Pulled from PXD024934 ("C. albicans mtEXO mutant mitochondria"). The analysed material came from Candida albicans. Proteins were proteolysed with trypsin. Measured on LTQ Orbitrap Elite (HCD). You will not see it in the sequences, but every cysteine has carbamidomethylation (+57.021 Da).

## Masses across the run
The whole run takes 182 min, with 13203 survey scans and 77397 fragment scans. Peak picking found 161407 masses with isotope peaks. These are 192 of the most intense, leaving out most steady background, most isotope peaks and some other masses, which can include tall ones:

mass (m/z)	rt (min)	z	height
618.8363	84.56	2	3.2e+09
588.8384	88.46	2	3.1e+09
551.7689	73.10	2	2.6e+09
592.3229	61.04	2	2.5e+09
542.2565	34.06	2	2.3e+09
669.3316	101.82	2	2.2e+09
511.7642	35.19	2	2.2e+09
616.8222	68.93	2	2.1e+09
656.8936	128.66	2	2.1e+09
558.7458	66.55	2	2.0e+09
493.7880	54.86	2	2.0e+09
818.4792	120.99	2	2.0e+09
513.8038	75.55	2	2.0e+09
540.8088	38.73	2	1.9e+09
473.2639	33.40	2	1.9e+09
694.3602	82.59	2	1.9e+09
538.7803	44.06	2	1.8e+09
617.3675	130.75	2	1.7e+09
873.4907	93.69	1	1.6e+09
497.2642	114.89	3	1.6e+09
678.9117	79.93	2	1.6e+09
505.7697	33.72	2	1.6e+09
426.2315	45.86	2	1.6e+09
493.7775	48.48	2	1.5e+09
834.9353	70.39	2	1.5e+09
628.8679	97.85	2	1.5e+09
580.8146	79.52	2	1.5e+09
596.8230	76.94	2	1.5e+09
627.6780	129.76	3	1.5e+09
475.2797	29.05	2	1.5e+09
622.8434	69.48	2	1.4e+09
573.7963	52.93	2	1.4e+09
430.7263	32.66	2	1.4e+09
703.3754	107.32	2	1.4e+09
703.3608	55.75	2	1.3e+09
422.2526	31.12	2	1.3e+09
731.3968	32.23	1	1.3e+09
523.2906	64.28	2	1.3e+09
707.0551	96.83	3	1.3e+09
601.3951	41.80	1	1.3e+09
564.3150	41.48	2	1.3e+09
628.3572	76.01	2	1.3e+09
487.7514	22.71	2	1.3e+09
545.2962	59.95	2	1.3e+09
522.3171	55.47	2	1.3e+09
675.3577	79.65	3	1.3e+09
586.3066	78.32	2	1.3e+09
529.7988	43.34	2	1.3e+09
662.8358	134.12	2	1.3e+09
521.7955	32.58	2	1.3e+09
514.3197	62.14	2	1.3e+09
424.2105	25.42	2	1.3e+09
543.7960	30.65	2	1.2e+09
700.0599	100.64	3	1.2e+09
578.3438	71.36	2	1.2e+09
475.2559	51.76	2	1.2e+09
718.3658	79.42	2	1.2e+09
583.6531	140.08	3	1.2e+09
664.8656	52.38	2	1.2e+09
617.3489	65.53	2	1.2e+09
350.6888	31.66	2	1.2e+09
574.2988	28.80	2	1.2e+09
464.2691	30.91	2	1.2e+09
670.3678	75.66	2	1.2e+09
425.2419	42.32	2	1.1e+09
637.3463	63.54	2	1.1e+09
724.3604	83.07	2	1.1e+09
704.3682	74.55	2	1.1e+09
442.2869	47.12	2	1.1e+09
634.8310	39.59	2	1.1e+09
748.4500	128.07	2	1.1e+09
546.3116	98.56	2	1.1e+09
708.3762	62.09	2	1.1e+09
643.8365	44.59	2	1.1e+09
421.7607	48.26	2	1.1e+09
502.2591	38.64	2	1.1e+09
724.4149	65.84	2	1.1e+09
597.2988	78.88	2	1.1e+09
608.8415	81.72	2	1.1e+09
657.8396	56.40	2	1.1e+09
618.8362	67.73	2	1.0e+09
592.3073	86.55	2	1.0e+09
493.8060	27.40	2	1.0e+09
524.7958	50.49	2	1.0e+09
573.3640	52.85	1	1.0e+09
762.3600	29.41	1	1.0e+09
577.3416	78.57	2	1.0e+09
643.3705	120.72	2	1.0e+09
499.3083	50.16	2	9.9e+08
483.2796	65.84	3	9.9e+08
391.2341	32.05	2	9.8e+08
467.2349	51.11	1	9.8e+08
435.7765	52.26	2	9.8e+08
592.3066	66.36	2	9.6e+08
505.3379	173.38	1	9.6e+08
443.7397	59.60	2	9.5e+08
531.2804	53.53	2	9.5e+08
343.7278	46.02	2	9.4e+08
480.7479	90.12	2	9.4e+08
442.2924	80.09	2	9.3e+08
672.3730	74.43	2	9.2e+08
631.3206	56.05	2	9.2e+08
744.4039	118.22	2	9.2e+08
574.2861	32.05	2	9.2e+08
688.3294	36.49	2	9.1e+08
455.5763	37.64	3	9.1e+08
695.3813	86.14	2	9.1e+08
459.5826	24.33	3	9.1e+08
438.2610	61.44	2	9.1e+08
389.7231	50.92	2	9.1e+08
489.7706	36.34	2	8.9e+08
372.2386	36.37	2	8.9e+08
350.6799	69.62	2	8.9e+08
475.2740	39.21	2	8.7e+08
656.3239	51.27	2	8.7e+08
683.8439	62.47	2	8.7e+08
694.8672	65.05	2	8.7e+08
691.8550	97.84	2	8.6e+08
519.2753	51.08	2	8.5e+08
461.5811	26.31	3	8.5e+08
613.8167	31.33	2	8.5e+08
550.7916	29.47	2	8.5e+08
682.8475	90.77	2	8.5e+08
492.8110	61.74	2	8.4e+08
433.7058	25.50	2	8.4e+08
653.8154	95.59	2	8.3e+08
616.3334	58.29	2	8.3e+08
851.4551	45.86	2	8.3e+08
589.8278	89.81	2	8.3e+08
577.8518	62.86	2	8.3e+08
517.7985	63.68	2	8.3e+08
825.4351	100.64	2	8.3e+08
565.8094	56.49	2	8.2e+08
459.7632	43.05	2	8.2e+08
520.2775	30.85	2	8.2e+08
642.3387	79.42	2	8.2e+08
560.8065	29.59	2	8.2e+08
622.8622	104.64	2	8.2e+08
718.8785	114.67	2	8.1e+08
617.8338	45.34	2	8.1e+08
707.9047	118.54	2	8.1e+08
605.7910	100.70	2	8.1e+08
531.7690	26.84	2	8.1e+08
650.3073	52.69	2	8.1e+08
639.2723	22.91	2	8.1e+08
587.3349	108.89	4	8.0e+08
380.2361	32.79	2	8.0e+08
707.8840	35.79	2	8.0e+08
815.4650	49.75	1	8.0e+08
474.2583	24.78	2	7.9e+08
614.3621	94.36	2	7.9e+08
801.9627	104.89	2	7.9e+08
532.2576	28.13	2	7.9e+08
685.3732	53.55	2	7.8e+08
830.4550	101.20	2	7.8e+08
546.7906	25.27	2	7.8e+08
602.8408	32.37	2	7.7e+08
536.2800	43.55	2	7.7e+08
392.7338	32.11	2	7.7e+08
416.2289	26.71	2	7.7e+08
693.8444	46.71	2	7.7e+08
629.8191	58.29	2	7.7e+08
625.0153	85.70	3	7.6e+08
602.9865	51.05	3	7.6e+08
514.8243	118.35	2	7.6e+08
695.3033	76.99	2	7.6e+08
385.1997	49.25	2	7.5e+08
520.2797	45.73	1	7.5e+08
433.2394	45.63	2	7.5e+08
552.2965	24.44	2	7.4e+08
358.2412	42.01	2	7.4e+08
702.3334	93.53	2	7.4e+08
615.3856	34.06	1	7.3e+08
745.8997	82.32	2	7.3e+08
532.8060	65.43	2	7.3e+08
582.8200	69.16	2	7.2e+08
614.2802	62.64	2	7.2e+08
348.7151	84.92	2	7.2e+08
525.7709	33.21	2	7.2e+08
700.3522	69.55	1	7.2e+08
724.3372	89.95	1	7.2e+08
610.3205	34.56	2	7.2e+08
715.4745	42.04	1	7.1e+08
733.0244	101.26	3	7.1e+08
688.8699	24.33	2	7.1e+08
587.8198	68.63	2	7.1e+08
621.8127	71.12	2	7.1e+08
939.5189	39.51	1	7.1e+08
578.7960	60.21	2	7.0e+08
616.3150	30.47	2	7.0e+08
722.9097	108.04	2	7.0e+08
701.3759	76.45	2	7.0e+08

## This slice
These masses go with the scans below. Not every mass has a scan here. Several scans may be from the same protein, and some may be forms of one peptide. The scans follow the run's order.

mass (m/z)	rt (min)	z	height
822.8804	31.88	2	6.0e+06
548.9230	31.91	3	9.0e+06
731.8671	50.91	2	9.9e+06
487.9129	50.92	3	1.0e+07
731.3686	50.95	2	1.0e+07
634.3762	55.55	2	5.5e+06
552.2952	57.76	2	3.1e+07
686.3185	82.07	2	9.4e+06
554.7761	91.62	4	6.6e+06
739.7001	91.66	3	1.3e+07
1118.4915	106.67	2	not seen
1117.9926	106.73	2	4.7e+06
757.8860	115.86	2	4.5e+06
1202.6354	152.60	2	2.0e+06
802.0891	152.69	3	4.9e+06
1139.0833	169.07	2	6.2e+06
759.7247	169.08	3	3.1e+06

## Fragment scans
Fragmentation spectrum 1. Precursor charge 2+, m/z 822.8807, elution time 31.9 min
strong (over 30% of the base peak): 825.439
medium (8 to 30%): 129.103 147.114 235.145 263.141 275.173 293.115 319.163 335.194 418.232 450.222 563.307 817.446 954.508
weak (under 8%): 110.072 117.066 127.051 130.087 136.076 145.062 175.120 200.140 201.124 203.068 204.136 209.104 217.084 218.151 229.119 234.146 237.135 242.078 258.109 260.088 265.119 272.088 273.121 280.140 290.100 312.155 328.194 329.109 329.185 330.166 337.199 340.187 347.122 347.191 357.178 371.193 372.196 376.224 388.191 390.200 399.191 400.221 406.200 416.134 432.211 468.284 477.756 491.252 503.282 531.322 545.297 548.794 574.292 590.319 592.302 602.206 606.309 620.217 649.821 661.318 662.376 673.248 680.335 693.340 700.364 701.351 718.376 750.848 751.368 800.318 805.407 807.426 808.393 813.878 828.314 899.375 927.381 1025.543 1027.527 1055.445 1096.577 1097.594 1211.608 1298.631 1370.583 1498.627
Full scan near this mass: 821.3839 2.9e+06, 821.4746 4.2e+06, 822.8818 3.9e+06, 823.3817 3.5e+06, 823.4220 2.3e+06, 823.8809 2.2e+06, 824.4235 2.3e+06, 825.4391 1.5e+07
Putative peptide: GSDSSDAAHVQSLDGAK
How sure: confident, 99%
Alternative assignments: -
Interpreted peaks: 147.11 = y1, 275.17 = y3, 129.10 = y1-H2O, 954.51 = y9, 817.45 = y8, 130.09 = y1-NH3, 718.38 = y7, 828.31 = b9, 590.32 = y6, 390.20 = y4, 110.07 = imm H, 1025.54 = y10, 218.15 = y2, 242.08 = b3-H2O, 927.38 = b10, 693.34 = y14^2, 258.11 = internal DAA, 329.19 = internal QSL, 701.35 = y7-NH3, 800.32 = a9, 1096.58 = y11, 813.88 = prec-H2O^2, 145.06 = b2, 477.76 = y9^2, 1055.45 = b11, 1298.63 = y13, 1211.61 = y12, 127.05 = b2-H2O, 260.09 = b3, 1370.58 = b14, 290.10 = internal SDS, 503.28 = y5, 347.12 = b4, 673.25 = b8-H2O, 602.21 = b7-H2O, 200.14 = y2-H2O, 649.82 = y13^2, 357.18 = internal LDGA, 750.85 = y15^2, 548.79 = y11^2, 272.09 = internal SDS-H2O, 201.12 = y2-NH3, 329.11 = b4-H2O, 620.22 = b7, 117.07 = a2, 606.31 = y12^2, 280.14 = internal AAH, 400.22 = y8-H2O^2, 700.36 = y7-H2O

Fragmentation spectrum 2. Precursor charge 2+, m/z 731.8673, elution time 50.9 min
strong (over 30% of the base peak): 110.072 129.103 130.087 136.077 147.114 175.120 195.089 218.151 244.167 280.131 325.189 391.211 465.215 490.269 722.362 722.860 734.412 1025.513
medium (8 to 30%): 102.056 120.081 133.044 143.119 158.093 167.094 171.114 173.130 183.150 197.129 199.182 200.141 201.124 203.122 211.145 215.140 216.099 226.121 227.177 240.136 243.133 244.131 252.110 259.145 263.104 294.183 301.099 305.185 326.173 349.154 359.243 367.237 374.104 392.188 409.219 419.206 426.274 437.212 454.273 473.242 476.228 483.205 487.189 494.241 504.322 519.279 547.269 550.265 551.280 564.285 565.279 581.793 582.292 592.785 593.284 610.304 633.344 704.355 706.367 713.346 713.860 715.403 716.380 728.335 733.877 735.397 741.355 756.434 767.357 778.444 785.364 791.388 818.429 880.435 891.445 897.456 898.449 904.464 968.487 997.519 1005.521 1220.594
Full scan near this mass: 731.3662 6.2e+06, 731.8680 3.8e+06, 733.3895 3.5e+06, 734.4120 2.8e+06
Putative peptide: ELGHGAYGIVCSAK selected as M+1
How sure: confident, 99%
Alternative assignments: -
Interpreted peaks: 110.07 = imm H, 129.10 = y1-H2O, 147.11 = y1, 1025.51 = y10, 465.22 = y4, 722.86 = prec-NH3^2, 722.36 = prec-H2O^2, 136.08 = imm Y, 130.09 = y1-NH3, 218.15 = y2, 898.45 = b9, 215.14 = a2, 305.19 = y3, 565.28 = b6, 582.29 = y11^2 M+1, 564.29 = y5, 581.79 = y11^2, 897.46 = y8, 133.04 = imm C(cam), 419.21 = b4-H2O, 610.30 = y12^2, 767.36 = b8-H2O, 968.49 = y9, 547.27 = b6-H2O, 785.36 = b8, 476.23 = b5-H2O, 880.44 = b9-H2O, 437.21 = b4, 716.38 = y7-H2O, 201.12 = y2-NH3, 494.24 = b5, 997.52 = b10, 102.06 = a1, 243.13 = b2, 252.11 = internal GHG, 200.14 = y2-H2O, 349.15 = internal GAYG, 728.34 = b7

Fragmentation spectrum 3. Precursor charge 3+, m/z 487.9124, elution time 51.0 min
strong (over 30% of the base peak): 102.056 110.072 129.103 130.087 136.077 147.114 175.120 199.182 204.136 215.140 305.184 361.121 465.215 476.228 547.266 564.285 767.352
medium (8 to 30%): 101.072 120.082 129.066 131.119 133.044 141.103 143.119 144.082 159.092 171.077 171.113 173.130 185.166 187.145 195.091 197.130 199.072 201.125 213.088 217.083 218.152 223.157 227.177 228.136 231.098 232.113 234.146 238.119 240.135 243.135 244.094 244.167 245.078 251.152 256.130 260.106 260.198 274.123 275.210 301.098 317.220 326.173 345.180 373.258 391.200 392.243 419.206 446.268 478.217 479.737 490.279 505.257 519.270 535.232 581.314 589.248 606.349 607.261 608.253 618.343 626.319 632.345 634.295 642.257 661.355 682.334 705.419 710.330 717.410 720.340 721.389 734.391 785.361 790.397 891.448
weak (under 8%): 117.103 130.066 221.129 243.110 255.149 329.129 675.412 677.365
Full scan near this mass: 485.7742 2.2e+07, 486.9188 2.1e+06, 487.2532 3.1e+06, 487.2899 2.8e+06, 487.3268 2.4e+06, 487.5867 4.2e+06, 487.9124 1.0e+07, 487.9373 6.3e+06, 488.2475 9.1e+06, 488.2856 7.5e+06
Putative peptide: ELGHGAYGIVCSAK
How sure: confident, 99%
Alternative assignments: -
Interpreted peaks: 136.08 = imm Y, 129.10 = y1-H2O, 147.11 = y1, 110.07 = imm H, 564.29 = y5, 465.22 = y4, 547.27 = b6-H2O, 130.09 = y1-NH3, 215.14 = a2, 476.23 = b5-H2O, 102.06 = a1, 767.35 = b8-H2O, 305.18 = y3, 143.12 = internal LG-CO, 419.21 = b4-H2O, 243.14 = b2, 218.15 = y2, 734.39 = y7, 201.13 = y2-NH3, 710.33 = b7-H2O, 785.36 = b8, 101.07 = internal GA-CO, 260.11 = internal VC, 133.04 = imm C(cam), 195.09 = internal GH, 129.07 = internal GA, 171.11 = internal LG, 232.11 = internal VC-CO, 677.37 = y6

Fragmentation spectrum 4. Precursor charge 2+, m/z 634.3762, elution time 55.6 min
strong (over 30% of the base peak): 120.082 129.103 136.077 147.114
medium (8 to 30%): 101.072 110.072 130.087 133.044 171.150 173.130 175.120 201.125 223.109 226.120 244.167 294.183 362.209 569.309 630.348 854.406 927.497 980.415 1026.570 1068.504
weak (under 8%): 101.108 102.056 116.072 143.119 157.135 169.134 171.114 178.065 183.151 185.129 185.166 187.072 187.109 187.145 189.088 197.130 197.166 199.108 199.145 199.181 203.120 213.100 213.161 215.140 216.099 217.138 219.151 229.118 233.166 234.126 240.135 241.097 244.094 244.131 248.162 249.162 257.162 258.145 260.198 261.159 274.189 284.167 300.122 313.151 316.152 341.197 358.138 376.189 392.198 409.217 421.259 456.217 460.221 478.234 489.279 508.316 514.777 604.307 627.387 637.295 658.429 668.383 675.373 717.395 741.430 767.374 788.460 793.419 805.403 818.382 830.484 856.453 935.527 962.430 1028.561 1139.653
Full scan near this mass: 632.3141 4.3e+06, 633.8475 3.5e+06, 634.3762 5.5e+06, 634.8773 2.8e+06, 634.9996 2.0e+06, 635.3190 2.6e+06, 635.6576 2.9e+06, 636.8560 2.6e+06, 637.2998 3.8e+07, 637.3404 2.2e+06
Putative peptide: KLVADNPELLR
How sure: probable, 90%
Alternative assignments: -
Interpreted peaks: 175.12 = y1, 1026.57 = y9, 927.50 = y8, 741.43 = y6, 1139.65 = y10, 102.06 = imm E, 101.11 = a1, 627.39 = y5, 856.45 = y7

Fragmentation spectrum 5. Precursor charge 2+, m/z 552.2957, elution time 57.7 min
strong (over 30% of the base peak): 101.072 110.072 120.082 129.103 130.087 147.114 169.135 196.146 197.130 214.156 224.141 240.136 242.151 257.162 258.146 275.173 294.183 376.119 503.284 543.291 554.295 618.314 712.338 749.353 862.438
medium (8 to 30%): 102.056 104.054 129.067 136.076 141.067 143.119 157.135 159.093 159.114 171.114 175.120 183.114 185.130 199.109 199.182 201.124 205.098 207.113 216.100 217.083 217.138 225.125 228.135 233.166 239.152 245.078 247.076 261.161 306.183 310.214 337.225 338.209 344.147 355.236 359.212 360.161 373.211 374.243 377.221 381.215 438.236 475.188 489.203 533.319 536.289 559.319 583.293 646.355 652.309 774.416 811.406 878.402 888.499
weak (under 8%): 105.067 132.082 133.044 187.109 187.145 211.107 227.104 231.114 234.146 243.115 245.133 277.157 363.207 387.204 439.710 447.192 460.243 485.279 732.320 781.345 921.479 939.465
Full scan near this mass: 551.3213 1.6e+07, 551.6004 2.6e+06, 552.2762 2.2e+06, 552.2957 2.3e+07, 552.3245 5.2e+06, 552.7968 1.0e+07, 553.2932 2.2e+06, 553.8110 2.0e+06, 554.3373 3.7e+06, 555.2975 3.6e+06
Putative peptide: QLIMDEVQK
How sure: confident, 99%
Alternative assignments: -
Interpreted peaks: 129.10 = y1-H2O, 214.16 = a2, 147.11 = y1, 258.15 = y2-NH3, 749.35 = y6, 224.14 = b2-H2O, 618.31 = y5, 275.17 = y2, 862.44 = y7, 101.07 = a1, 130.09 = y1-NH3, 257.16 = y2-H2O, 376.12 = internal MDE, 712.34 = b6-H2O, 242.15 = b2, 503.28 = y4, 543.29 = prec-H2O^2, 104.05 = imm M, 374.24 = y3, 583.29 = b5-H2O, 245.08 = internal DE, 102.06 = imm E, 811.41 = b7-H2O, 344.15 = internal DEV, 338.21 = b3-NH3, 217.14 = internal IM-CO, 337.23 = b3-H2O, 228.14 = internal VQ, 475.19 = internal MDEV, 225.13 = b2-NH3, 217.08 = internal DE-CO, 247.08 = internal MD, 489.20 = internal IMDE, 360.16 = internal IMD, 355.24 = b3, 485.28 = y4-H2O, 245.13 = internal IM, 939.47 = b8-H2O

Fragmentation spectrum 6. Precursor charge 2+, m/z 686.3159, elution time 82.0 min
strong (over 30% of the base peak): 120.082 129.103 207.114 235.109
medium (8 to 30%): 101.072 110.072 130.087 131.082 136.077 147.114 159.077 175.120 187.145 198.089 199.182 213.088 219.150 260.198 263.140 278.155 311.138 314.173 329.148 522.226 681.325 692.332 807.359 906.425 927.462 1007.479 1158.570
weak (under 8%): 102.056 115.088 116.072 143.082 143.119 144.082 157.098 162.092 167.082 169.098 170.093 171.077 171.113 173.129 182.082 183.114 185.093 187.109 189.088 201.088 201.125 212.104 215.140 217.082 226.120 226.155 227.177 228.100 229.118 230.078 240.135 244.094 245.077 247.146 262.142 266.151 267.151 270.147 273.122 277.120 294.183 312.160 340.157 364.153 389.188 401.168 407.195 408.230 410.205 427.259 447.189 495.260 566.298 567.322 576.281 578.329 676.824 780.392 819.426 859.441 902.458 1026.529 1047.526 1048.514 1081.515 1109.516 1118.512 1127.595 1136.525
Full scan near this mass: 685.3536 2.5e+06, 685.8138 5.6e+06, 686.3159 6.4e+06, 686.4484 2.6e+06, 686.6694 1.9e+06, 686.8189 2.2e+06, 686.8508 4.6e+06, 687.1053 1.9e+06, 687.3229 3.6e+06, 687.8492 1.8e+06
Putative peptide: SFETVDGLDEMK selected as M+1
How sure: confident, 99%
Alternative assignments: -
Interpreted peaks: 207.11 = a2, 120.08 = imm F, 129.10 = y1-H2O, 235.11 = b2, 147.11 = y1, 807.36 = y7, 130.09 = y1-NH3, 692.33 = y6, 1007.48 = y9, 278.16 = y2, 906.43 = y8, 522.23 = y4, 102.06 = imm E, 1136.53 = y10, 389.19 = y3-H2O, 364.15 = b3, 447.19 = b4-H2O, 407.20 = y3, 1118.51 = y10-H2O, 401.17 = internal DGLD

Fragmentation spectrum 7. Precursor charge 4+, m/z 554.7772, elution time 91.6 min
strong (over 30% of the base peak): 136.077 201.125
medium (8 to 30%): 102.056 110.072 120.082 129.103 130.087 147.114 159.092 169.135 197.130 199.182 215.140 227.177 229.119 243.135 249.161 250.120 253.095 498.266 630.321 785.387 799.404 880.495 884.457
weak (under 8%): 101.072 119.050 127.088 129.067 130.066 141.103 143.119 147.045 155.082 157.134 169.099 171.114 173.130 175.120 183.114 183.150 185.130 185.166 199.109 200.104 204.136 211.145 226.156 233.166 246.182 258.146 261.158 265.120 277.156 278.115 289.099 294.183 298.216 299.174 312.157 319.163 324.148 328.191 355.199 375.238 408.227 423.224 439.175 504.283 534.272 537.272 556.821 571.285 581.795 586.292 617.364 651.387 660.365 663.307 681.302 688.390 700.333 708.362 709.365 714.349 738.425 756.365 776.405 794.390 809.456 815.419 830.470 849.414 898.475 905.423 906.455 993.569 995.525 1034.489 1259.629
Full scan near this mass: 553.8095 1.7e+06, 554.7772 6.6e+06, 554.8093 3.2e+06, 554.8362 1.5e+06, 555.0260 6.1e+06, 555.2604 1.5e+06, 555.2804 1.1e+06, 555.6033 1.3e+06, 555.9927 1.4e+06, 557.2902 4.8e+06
Putative peptide: YLELWHDPKEEIECQVK
How sure: confident, 99%
Alternative assignments: -
Interpreted peaks: 136.08 = imm Y, 129.10 = y1-H2O, 249.16 = a2, 147.11 = y1, 110.07 = imm H, 159.09 = imm W, 130.09 = y1-NH3, 102.06 = imm E, 630.32 = y10^2, 439.18 = internal WHD, 101.07 = imm Q, 277.16 = b2, 1034.49 = y8, 534.27 = y4, 1259.63 = y10, 776.41 = y6, 246.18 = y2, 581.80 = y9^2, 849.41 = y13^2, 355.20 = internal PKE, 756.37 = y12^2

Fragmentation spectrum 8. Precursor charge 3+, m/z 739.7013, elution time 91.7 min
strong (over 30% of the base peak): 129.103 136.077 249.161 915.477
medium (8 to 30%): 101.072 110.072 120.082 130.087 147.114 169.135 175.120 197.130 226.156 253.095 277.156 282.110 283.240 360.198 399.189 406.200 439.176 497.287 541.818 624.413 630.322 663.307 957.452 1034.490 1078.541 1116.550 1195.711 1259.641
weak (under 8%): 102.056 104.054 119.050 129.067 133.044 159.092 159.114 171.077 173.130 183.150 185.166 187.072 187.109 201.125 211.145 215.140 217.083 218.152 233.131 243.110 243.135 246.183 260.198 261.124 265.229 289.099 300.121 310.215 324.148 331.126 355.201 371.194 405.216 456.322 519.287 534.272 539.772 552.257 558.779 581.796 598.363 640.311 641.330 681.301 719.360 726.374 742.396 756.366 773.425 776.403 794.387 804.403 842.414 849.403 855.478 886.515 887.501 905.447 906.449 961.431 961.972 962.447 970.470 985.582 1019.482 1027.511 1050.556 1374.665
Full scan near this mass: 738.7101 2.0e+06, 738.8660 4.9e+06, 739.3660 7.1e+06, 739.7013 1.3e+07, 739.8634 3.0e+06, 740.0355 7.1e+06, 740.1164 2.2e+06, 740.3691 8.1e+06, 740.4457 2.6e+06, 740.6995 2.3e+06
Putative peptide: YLELWHDPKEEIECQVK selected as M+1
How sure: confident, 99%
Alternative assignments: -
Interpreted peaks: 136.08 = imm Y, 129.10 = y1-H2O, 249.16 = a2, 110.07 = imm H, 147.11 = y1, 277.16 = b2, 630.32 = y10^2, 253.10 = internal HD, 130.09 = y1-NH3, 101.07 = imm Q, 1259.64 = y10, 406.20 = b3, 1034.49 = y8, 957.45 = b7, 439.18 = internal WHD, 226.16 = internal PK, 534.27 = y4, 159.09 = imm W, 756.37 = y12^2, 970.47 = y15^2, 246.18 = y2, 906.45 = y7 M+1, 243.14 = internal LE, 215.14 = internal LE-CO, 905.45 = y7, 324.15 = internal WH, 102.06 = imm E, 849.40 = y13^2, 776.40 = y6, 133.04 = imm C(cam), 581.80 = y9^2, 552.26 = internal LWHD, 1374.67 = y11, 519.29 = b4, 289.10 = internal CQ, 355.20 = internal PKE, 726.37 = internal PKEEIE

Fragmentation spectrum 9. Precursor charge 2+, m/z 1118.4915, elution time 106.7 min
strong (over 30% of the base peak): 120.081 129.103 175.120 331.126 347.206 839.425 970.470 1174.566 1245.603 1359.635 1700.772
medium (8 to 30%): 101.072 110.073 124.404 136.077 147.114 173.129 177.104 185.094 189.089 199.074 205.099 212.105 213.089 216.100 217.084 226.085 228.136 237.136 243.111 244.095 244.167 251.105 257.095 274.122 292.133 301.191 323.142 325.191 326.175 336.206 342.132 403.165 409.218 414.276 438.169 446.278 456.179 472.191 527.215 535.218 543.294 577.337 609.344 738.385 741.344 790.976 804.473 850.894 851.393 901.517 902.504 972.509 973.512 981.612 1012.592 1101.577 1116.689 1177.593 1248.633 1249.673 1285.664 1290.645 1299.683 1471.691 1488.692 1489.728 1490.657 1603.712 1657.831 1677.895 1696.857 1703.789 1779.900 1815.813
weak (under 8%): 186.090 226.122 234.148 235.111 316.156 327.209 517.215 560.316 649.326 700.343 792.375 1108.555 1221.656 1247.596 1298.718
Putative peptide: GFSENPDENAGFMTEYVATR selected as M+1
How sure: confident, 99%
Alternative assignments: -
Interpreted peaks: 1174.57 = y10, 1700.77 = y15, 347.21 = y3, 175.12 = y1, 120.08 = imm F, 970.47 = y8, 1245.60 = y11, 1359.64 = y12, 331.13 = internal SEN, 839.43 = y7, 342.13 = internal PDE, 609.34 = y5, 738.39 = y6, 446.28 = y4, 177.10 = a2, 456.18 = internal ENPD, 205.10 = b2, 217.08 = internal SE, 274.12 = b3-H2O, 1488.69 = y13, 136.08 = imm Y, 213.09 = internal PD, 851.39 = y15^2 M+1, 244.10 = internal EN, 292.13 = b3, 403.17 = b4-H2O, 850.89 = y15^2, 185.09 = internal PD-CO, 1603.71 = y14, 199.07 = internal SE-H2O, 189.09 = internal SE-CO, 216.10 = internal EN-CO, 243.11 = internal NAG, 212.11 = internal NP, 226.09 = internal EN-H2O, 535.22 = b5, 527.22 = internal PDENA, 186.09 = internal NA, 517.22 = b5-H2O, 235.11 = internal FS

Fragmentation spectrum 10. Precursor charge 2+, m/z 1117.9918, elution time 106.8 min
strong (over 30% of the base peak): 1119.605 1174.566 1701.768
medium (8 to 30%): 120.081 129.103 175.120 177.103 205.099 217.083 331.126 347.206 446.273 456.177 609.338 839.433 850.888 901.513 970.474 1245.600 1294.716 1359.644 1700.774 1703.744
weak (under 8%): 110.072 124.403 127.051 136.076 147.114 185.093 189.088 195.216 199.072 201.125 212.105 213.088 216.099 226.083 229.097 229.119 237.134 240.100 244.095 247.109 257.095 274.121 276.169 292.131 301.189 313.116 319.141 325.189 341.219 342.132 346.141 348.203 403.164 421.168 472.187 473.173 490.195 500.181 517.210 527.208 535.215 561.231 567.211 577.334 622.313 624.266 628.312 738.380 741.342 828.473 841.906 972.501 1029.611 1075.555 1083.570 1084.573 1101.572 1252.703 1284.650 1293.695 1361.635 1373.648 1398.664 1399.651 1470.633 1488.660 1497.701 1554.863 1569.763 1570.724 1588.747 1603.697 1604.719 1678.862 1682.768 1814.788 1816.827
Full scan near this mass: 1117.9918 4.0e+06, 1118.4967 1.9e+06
Putative peptide: GFSENPDENAGFMTEYVATR
How sure: confident, 99%
Alternative assignments: -
Interpreted peaks: 1174.57 = y10, 1701.77 = y15 M+1, 1700.77 = y15, 175.12 = y1, 1245.60 = y11, 970.47 = y8, 347.21 = y3, 839.43 = y7, 120.08 = imm F, 1359.64 = y12, 331.13 = internal SEN, 609.34 = y5, 205.10 = b2, 456.18 = internal ENPD, 850.89 = y15^2, 446.27 = y4, 177.10 = a2, 738.38 = y6, 292.13 = b3, 274.12 = b3-H2O, 403.16 = b4-H2O, 1488.66 = y13, 342.13 = internal PDE, 136.08 = imm Y, 1603.70 = y14, 276.17 = y2, 535.22 = b5, 313.12 = internal SEN-H2O, 1814.79 = y16, 1682.77 = y15-H2O, 421.17 = b4, 517.21 = b5-H2O

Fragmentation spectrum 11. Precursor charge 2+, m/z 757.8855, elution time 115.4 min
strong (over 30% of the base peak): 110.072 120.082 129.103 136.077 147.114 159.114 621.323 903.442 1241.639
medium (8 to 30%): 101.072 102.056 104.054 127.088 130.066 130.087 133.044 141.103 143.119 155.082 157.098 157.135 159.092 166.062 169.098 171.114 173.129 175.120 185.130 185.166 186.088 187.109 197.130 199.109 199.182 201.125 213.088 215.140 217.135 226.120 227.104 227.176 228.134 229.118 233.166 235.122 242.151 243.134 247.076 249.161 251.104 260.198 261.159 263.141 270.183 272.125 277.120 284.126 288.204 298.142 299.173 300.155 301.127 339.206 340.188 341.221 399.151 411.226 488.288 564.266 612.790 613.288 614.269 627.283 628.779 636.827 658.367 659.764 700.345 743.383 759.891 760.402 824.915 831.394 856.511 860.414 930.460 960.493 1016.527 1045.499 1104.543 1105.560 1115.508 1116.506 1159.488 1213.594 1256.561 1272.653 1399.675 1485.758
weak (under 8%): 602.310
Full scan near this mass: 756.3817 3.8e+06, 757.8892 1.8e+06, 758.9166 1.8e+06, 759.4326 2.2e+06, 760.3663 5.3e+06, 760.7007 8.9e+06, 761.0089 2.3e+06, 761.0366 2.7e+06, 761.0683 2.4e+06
Putative peptide: APEIMLSFTNYTK
How sure: confident, 99%
Alternative assignments: -
Interpreted peaks: 120.08 = imm F, 129.10 = y1-H2O, 136.08 = imm Y, 147.11 = y1, 102.06 = imm E, 104.05 = imm M, 298.14 = b3, 141.10 = a2, 130.09 = y1-NH3, 169.10 = b2, 1104.54 = b10, 860.41 = y7, 411.23 = b4

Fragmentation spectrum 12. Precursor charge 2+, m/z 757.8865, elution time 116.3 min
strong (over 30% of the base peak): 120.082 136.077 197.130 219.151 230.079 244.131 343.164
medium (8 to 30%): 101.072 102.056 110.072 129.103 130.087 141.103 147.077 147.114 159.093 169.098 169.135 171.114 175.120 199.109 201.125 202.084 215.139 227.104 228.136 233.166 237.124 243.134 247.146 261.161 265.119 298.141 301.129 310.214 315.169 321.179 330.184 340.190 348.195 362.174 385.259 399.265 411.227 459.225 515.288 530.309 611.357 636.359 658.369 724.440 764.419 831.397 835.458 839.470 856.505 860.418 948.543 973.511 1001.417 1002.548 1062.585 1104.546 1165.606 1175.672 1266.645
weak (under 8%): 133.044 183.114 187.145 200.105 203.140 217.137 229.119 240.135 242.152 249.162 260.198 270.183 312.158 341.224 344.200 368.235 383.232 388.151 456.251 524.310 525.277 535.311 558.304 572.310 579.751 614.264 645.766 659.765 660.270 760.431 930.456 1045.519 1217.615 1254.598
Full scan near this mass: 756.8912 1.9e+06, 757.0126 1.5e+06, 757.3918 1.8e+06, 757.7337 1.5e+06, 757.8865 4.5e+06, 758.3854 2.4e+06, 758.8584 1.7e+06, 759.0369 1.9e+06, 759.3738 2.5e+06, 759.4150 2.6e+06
The same precursor as scan 11. The peaks in common include that scan's b2, b3, b4, b10, y1 and y7.
Putative peptide: APEIMLSFTNYTK
How sure: confident, 99%
Alternative assignments: -
Interpreted peaks: 120.08 = imm F, 136.08 = imm Y, 129.10 = y1-H2O, 147.11 = y1, 298.14 = b3, 141.10 = a2, 169.10 = b2, 102.06 = imm E, 1104.55 = b10, 860.42 = y7, 130.09 = y1-NH3, 411.23 = b4, 348.20 = internal LSF, 330.18 = internal LSF-H2O, 340.19 = internal PEI, 973.51 = y8, 525.28 = y4, 383.23 = a4

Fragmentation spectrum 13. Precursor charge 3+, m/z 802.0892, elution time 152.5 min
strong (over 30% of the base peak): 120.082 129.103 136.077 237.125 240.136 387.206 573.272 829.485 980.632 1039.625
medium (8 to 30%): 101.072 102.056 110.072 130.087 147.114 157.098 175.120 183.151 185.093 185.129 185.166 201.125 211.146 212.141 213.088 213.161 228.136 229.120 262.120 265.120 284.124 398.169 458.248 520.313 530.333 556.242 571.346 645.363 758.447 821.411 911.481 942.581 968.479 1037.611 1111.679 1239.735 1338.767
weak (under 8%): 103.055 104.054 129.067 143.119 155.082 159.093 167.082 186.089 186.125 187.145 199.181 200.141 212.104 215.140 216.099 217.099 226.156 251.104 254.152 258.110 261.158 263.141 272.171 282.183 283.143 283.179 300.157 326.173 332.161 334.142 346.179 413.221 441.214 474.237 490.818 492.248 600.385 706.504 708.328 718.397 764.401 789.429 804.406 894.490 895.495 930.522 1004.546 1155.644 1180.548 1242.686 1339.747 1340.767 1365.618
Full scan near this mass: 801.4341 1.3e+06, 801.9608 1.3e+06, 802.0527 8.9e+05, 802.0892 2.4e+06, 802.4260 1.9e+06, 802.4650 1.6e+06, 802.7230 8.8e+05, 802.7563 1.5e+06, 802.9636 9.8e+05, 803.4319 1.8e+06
Putative peptide: KASYEELFPDANPLALDLLER
How sure: confident, 99%
Alternative assignments: -
Interpreted peaks: 120.08 = imm F, 136.08 = imm Y, 829.49 = y7, 1039.63 = y9, 968.48 = b8, 175.12 = y1, 758.45 = y6, 530.33 = y4, 398.17 = internal PDAN, 821.41 = b7, 520.31 = y9^2, 942.58 = y8, 284.12 = internal PDA, 102.06 = imm E, 645.36 = y5, 1339.75 = y12, 282.18 = internal PLA, 708.33 = b6, 300.16 = internal ALD, 283.14 = internal ANP, 200.14 = b2, 1180.55 = b10

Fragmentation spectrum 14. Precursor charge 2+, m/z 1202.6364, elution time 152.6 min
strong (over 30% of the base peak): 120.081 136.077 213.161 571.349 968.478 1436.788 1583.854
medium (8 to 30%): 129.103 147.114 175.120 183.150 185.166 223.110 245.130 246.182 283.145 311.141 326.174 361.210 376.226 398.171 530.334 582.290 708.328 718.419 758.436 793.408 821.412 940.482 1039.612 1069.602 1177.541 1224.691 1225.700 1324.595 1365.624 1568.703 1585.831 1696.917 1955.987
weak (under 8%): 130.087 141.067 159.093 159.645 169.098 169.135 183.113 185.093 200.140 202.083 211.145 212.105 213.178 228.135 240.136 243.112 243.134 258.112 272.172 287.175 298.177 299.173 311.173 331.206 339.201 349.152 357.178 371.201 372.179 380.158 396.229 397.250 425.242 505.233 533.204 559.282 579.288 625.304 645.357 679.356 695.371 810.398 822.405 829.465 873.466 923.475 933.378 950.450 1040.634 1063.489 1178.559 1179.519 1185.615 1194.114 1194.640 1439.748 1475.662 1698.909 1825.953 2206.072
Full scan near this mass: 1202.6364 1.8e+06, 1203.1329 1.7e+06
Same neutral mass as scan 13, in a different charge state and at about the same time. Shared peaks include scan 13's b6, b7, b8, y1, y4, y5, y6 and y9.
Putative peptide: KASYEELFPDANPLALDLLER
How sure: probable, 90%
Alternative assignments: -
Interpreted peaks: 1436.79 = y13, 136.08 = imm Y, 968.48 = b8, 120.08 = imm F, 1583.85 = y14, 175.12 = y1, 821.41 = b7, 530.33 = y4, 1225.70 = y11 M+1, 1224.69 = y11, 1039.61 = y9, 793.41 = a7, 940.48 = a8, 398.17 = internal PDAN, 708.33 = b6, 758.44 = y6, 1696.92 = y15, 1365.62 = b12, 950.45 = b8-H2O, 183.11 = b2-NH3, 1194.11 = prec-NH3^2, 200.14 = b2, 1825.95 = y16, 829.47 = y7, 579.29 = b5, 372.18 = internal EEL, 645.36 = y5, 287.18 = b3
Likely also present: VLYFSNLENFNDDDFPIDVK (2+), giving 147.11 = y1, 213.16 = b2, 246.18 = y2, 361.21 = y3, 376.23 = b3, 571.35 = y5, 718.42 = y6, 1177.54 = y10

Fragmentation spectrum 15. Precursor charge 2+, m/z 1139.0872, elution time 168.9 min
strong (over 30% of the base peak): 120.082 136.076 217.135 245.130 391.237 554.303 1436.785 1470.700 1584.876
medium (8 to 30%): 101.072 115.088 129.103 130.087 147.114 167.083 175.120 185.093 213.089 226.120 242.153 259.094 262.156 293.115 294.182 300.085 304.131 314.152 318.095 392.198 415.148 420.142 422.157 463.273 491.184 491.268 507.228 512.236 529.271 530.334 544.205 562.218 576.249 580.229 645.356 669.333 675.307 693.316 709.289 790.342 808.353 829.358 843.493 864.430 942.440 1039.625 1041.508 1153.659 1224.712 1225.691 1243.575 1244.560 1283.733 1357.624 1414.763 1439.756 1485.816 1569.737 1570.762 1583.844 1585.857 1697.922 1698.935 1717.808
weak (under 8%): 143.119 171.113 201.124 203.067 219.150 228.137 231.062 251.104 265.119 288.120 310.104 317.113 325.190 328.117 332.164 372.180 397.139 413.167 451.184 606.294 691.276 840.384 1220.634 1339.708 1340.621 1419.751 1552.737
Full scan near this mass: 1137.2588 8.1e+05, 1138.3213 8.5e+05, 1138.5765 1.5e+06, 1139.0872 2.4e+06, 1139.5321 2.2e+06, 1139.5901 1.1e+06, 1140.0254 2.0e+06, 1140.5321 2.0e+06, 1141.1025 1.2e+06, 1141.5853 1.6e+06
Putative peptide: ASYEELFPDANPLALDLLER selected as M+1
How sure: confident, 99%
Alternative assignments: -
Interpreted peaks: 1436.79 = y13, 120.08 = imm F, 136.08 = imm Y, 1583.84 = y14, 530.33 = y4, 1039.63 = y9, 1224.71 = y11, 175.12 = y1, 562.22 = b5-H2O, 693.32 = b6, 580.23 = b5, 675.31 = b6-H2O, 422.16 = internal YEE, 645.36 = y5, 304.13 = b3-H2O, 1153.66 = y10, 840.38 = b7, 372.18 = internal EEL, 1419.75 = y13-NH3, 451.18 = b4, 1339.71 = y12, 325.19 = internal NPL

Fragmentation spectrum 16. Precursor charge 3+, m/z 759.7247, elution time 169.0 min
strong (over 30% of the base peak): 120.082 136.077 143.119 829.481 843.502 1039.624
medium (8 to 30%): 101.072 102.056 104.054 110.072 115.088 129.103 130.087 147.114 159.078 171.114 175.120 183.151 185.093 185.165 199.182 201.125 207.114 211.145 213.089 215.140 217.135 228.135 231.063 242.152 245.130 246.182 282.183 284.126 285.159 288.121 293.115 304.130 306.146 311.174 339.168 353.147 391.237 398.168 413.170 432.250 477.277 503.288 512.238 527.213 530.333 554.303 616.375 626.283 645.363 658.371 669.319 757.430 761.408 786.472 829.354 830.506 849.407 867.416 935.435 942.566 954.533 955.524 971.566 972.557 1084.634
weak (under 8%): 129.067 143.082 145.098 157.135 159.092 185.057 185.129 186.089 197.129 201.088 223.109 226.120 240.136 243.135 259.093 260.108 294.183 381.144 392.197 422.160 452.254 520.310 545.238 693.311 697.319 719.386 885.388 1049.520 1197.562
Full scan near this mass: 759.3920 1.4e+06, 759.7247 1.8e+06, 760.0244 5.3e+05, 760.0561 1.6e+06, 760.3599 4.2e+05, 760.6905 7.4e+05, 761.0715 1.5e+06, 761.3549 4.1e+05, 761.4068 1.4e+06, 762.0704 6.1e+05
Putative peptide: ASYEELFPDANPLALDLLER selected as M+1
How sure: likely, 80%
Alternative assignments: ASYEELFPDAN(deam)PLALDLLER (unlikely, 10%)
The extra dalton could be deamidation or an isotope peak.
Interpreted peaks under the best match: 136.08 = imm Y, 120.08 = imm F, 829.48 = y7, 1039.62 = y9, 175.12 = y1, 530.33 = y4, 398.17 = internal PDAN, 645.36 = y5, 102.06 = imm E, 284.13 = internal PDA, 304.13 = b3-H2O, 282.18 = internal PLA, 942.57 = y8, 159.08 = b2, 520.31 = y9^2, 422.16 = internal YEE, 693.31 = b6

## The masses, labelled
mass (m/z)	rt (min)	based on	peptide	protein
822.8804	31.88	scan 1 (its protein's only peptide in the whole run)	GSDSSDAAHVQSLDGAK	tRNA-binding domain-containing protein (A0A1D8PS57) (rests on one peptide)
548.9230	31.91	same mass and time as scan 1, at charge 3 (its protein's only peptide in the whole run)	GSDSSDAAHVQSLDGAK	tRNA-binding domain-containing protein (A0A1D8PS57) (rests on one peptide)
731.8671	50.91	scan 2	ELGHGAYGIVCSAK selected as M+1	MKC1
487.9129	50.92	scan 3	ELGHGAYGIVCSAK	MKC1
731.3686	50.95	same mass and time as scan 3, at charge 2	ELGHGAYGIVCSAK	MKC1
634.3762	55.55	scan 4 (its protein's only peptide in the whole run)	KLVADNPELLR	RLP24 (rests on one peptide)
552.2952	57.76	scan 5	QLIMDEVQK	MKC1
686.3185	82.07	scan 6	SFETVDGLDEMK selected as M+1	MKC1
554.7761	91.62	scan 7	YLELWHDPKEEIECQVK	MKC1
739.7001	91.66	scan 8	YLELWHDPKEEIECQVK selected as M+1	MKC1
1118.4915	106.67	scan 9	GFSENPDENAGFMTEYVATR selected as M+1	MKC1
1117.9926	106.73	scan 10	GFSENPDENAGFMTEYVATR	MKC1
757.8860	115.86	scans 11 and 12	APEIMLSFTNYTK	MKC1
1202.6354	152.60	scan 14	KASYEELFPDANPLALDLLER	MKC1
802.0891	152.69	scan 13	KASYEELFPDANPLALDLLER	MKC1
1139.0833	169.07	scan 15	ASYEELFPDANPLALDLLER selected as M+1	MKC1
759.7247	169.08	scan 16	ASYEELFPDANPLALDLLER selected as M+1 (uncertain)	MKC1

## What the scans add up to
- Scans 2, 3, 5, 6, 7, 8, 9, 10, 11, 12, 13, 14, 15 and 16: 8 peptides of Mitogen-activated protein kinase MKC1 (MKC1, Q5AAG6). These scans cover residues 33-46, 198-217, 221-233, 298-318, 338-354 and 359-379 of its 509 residues.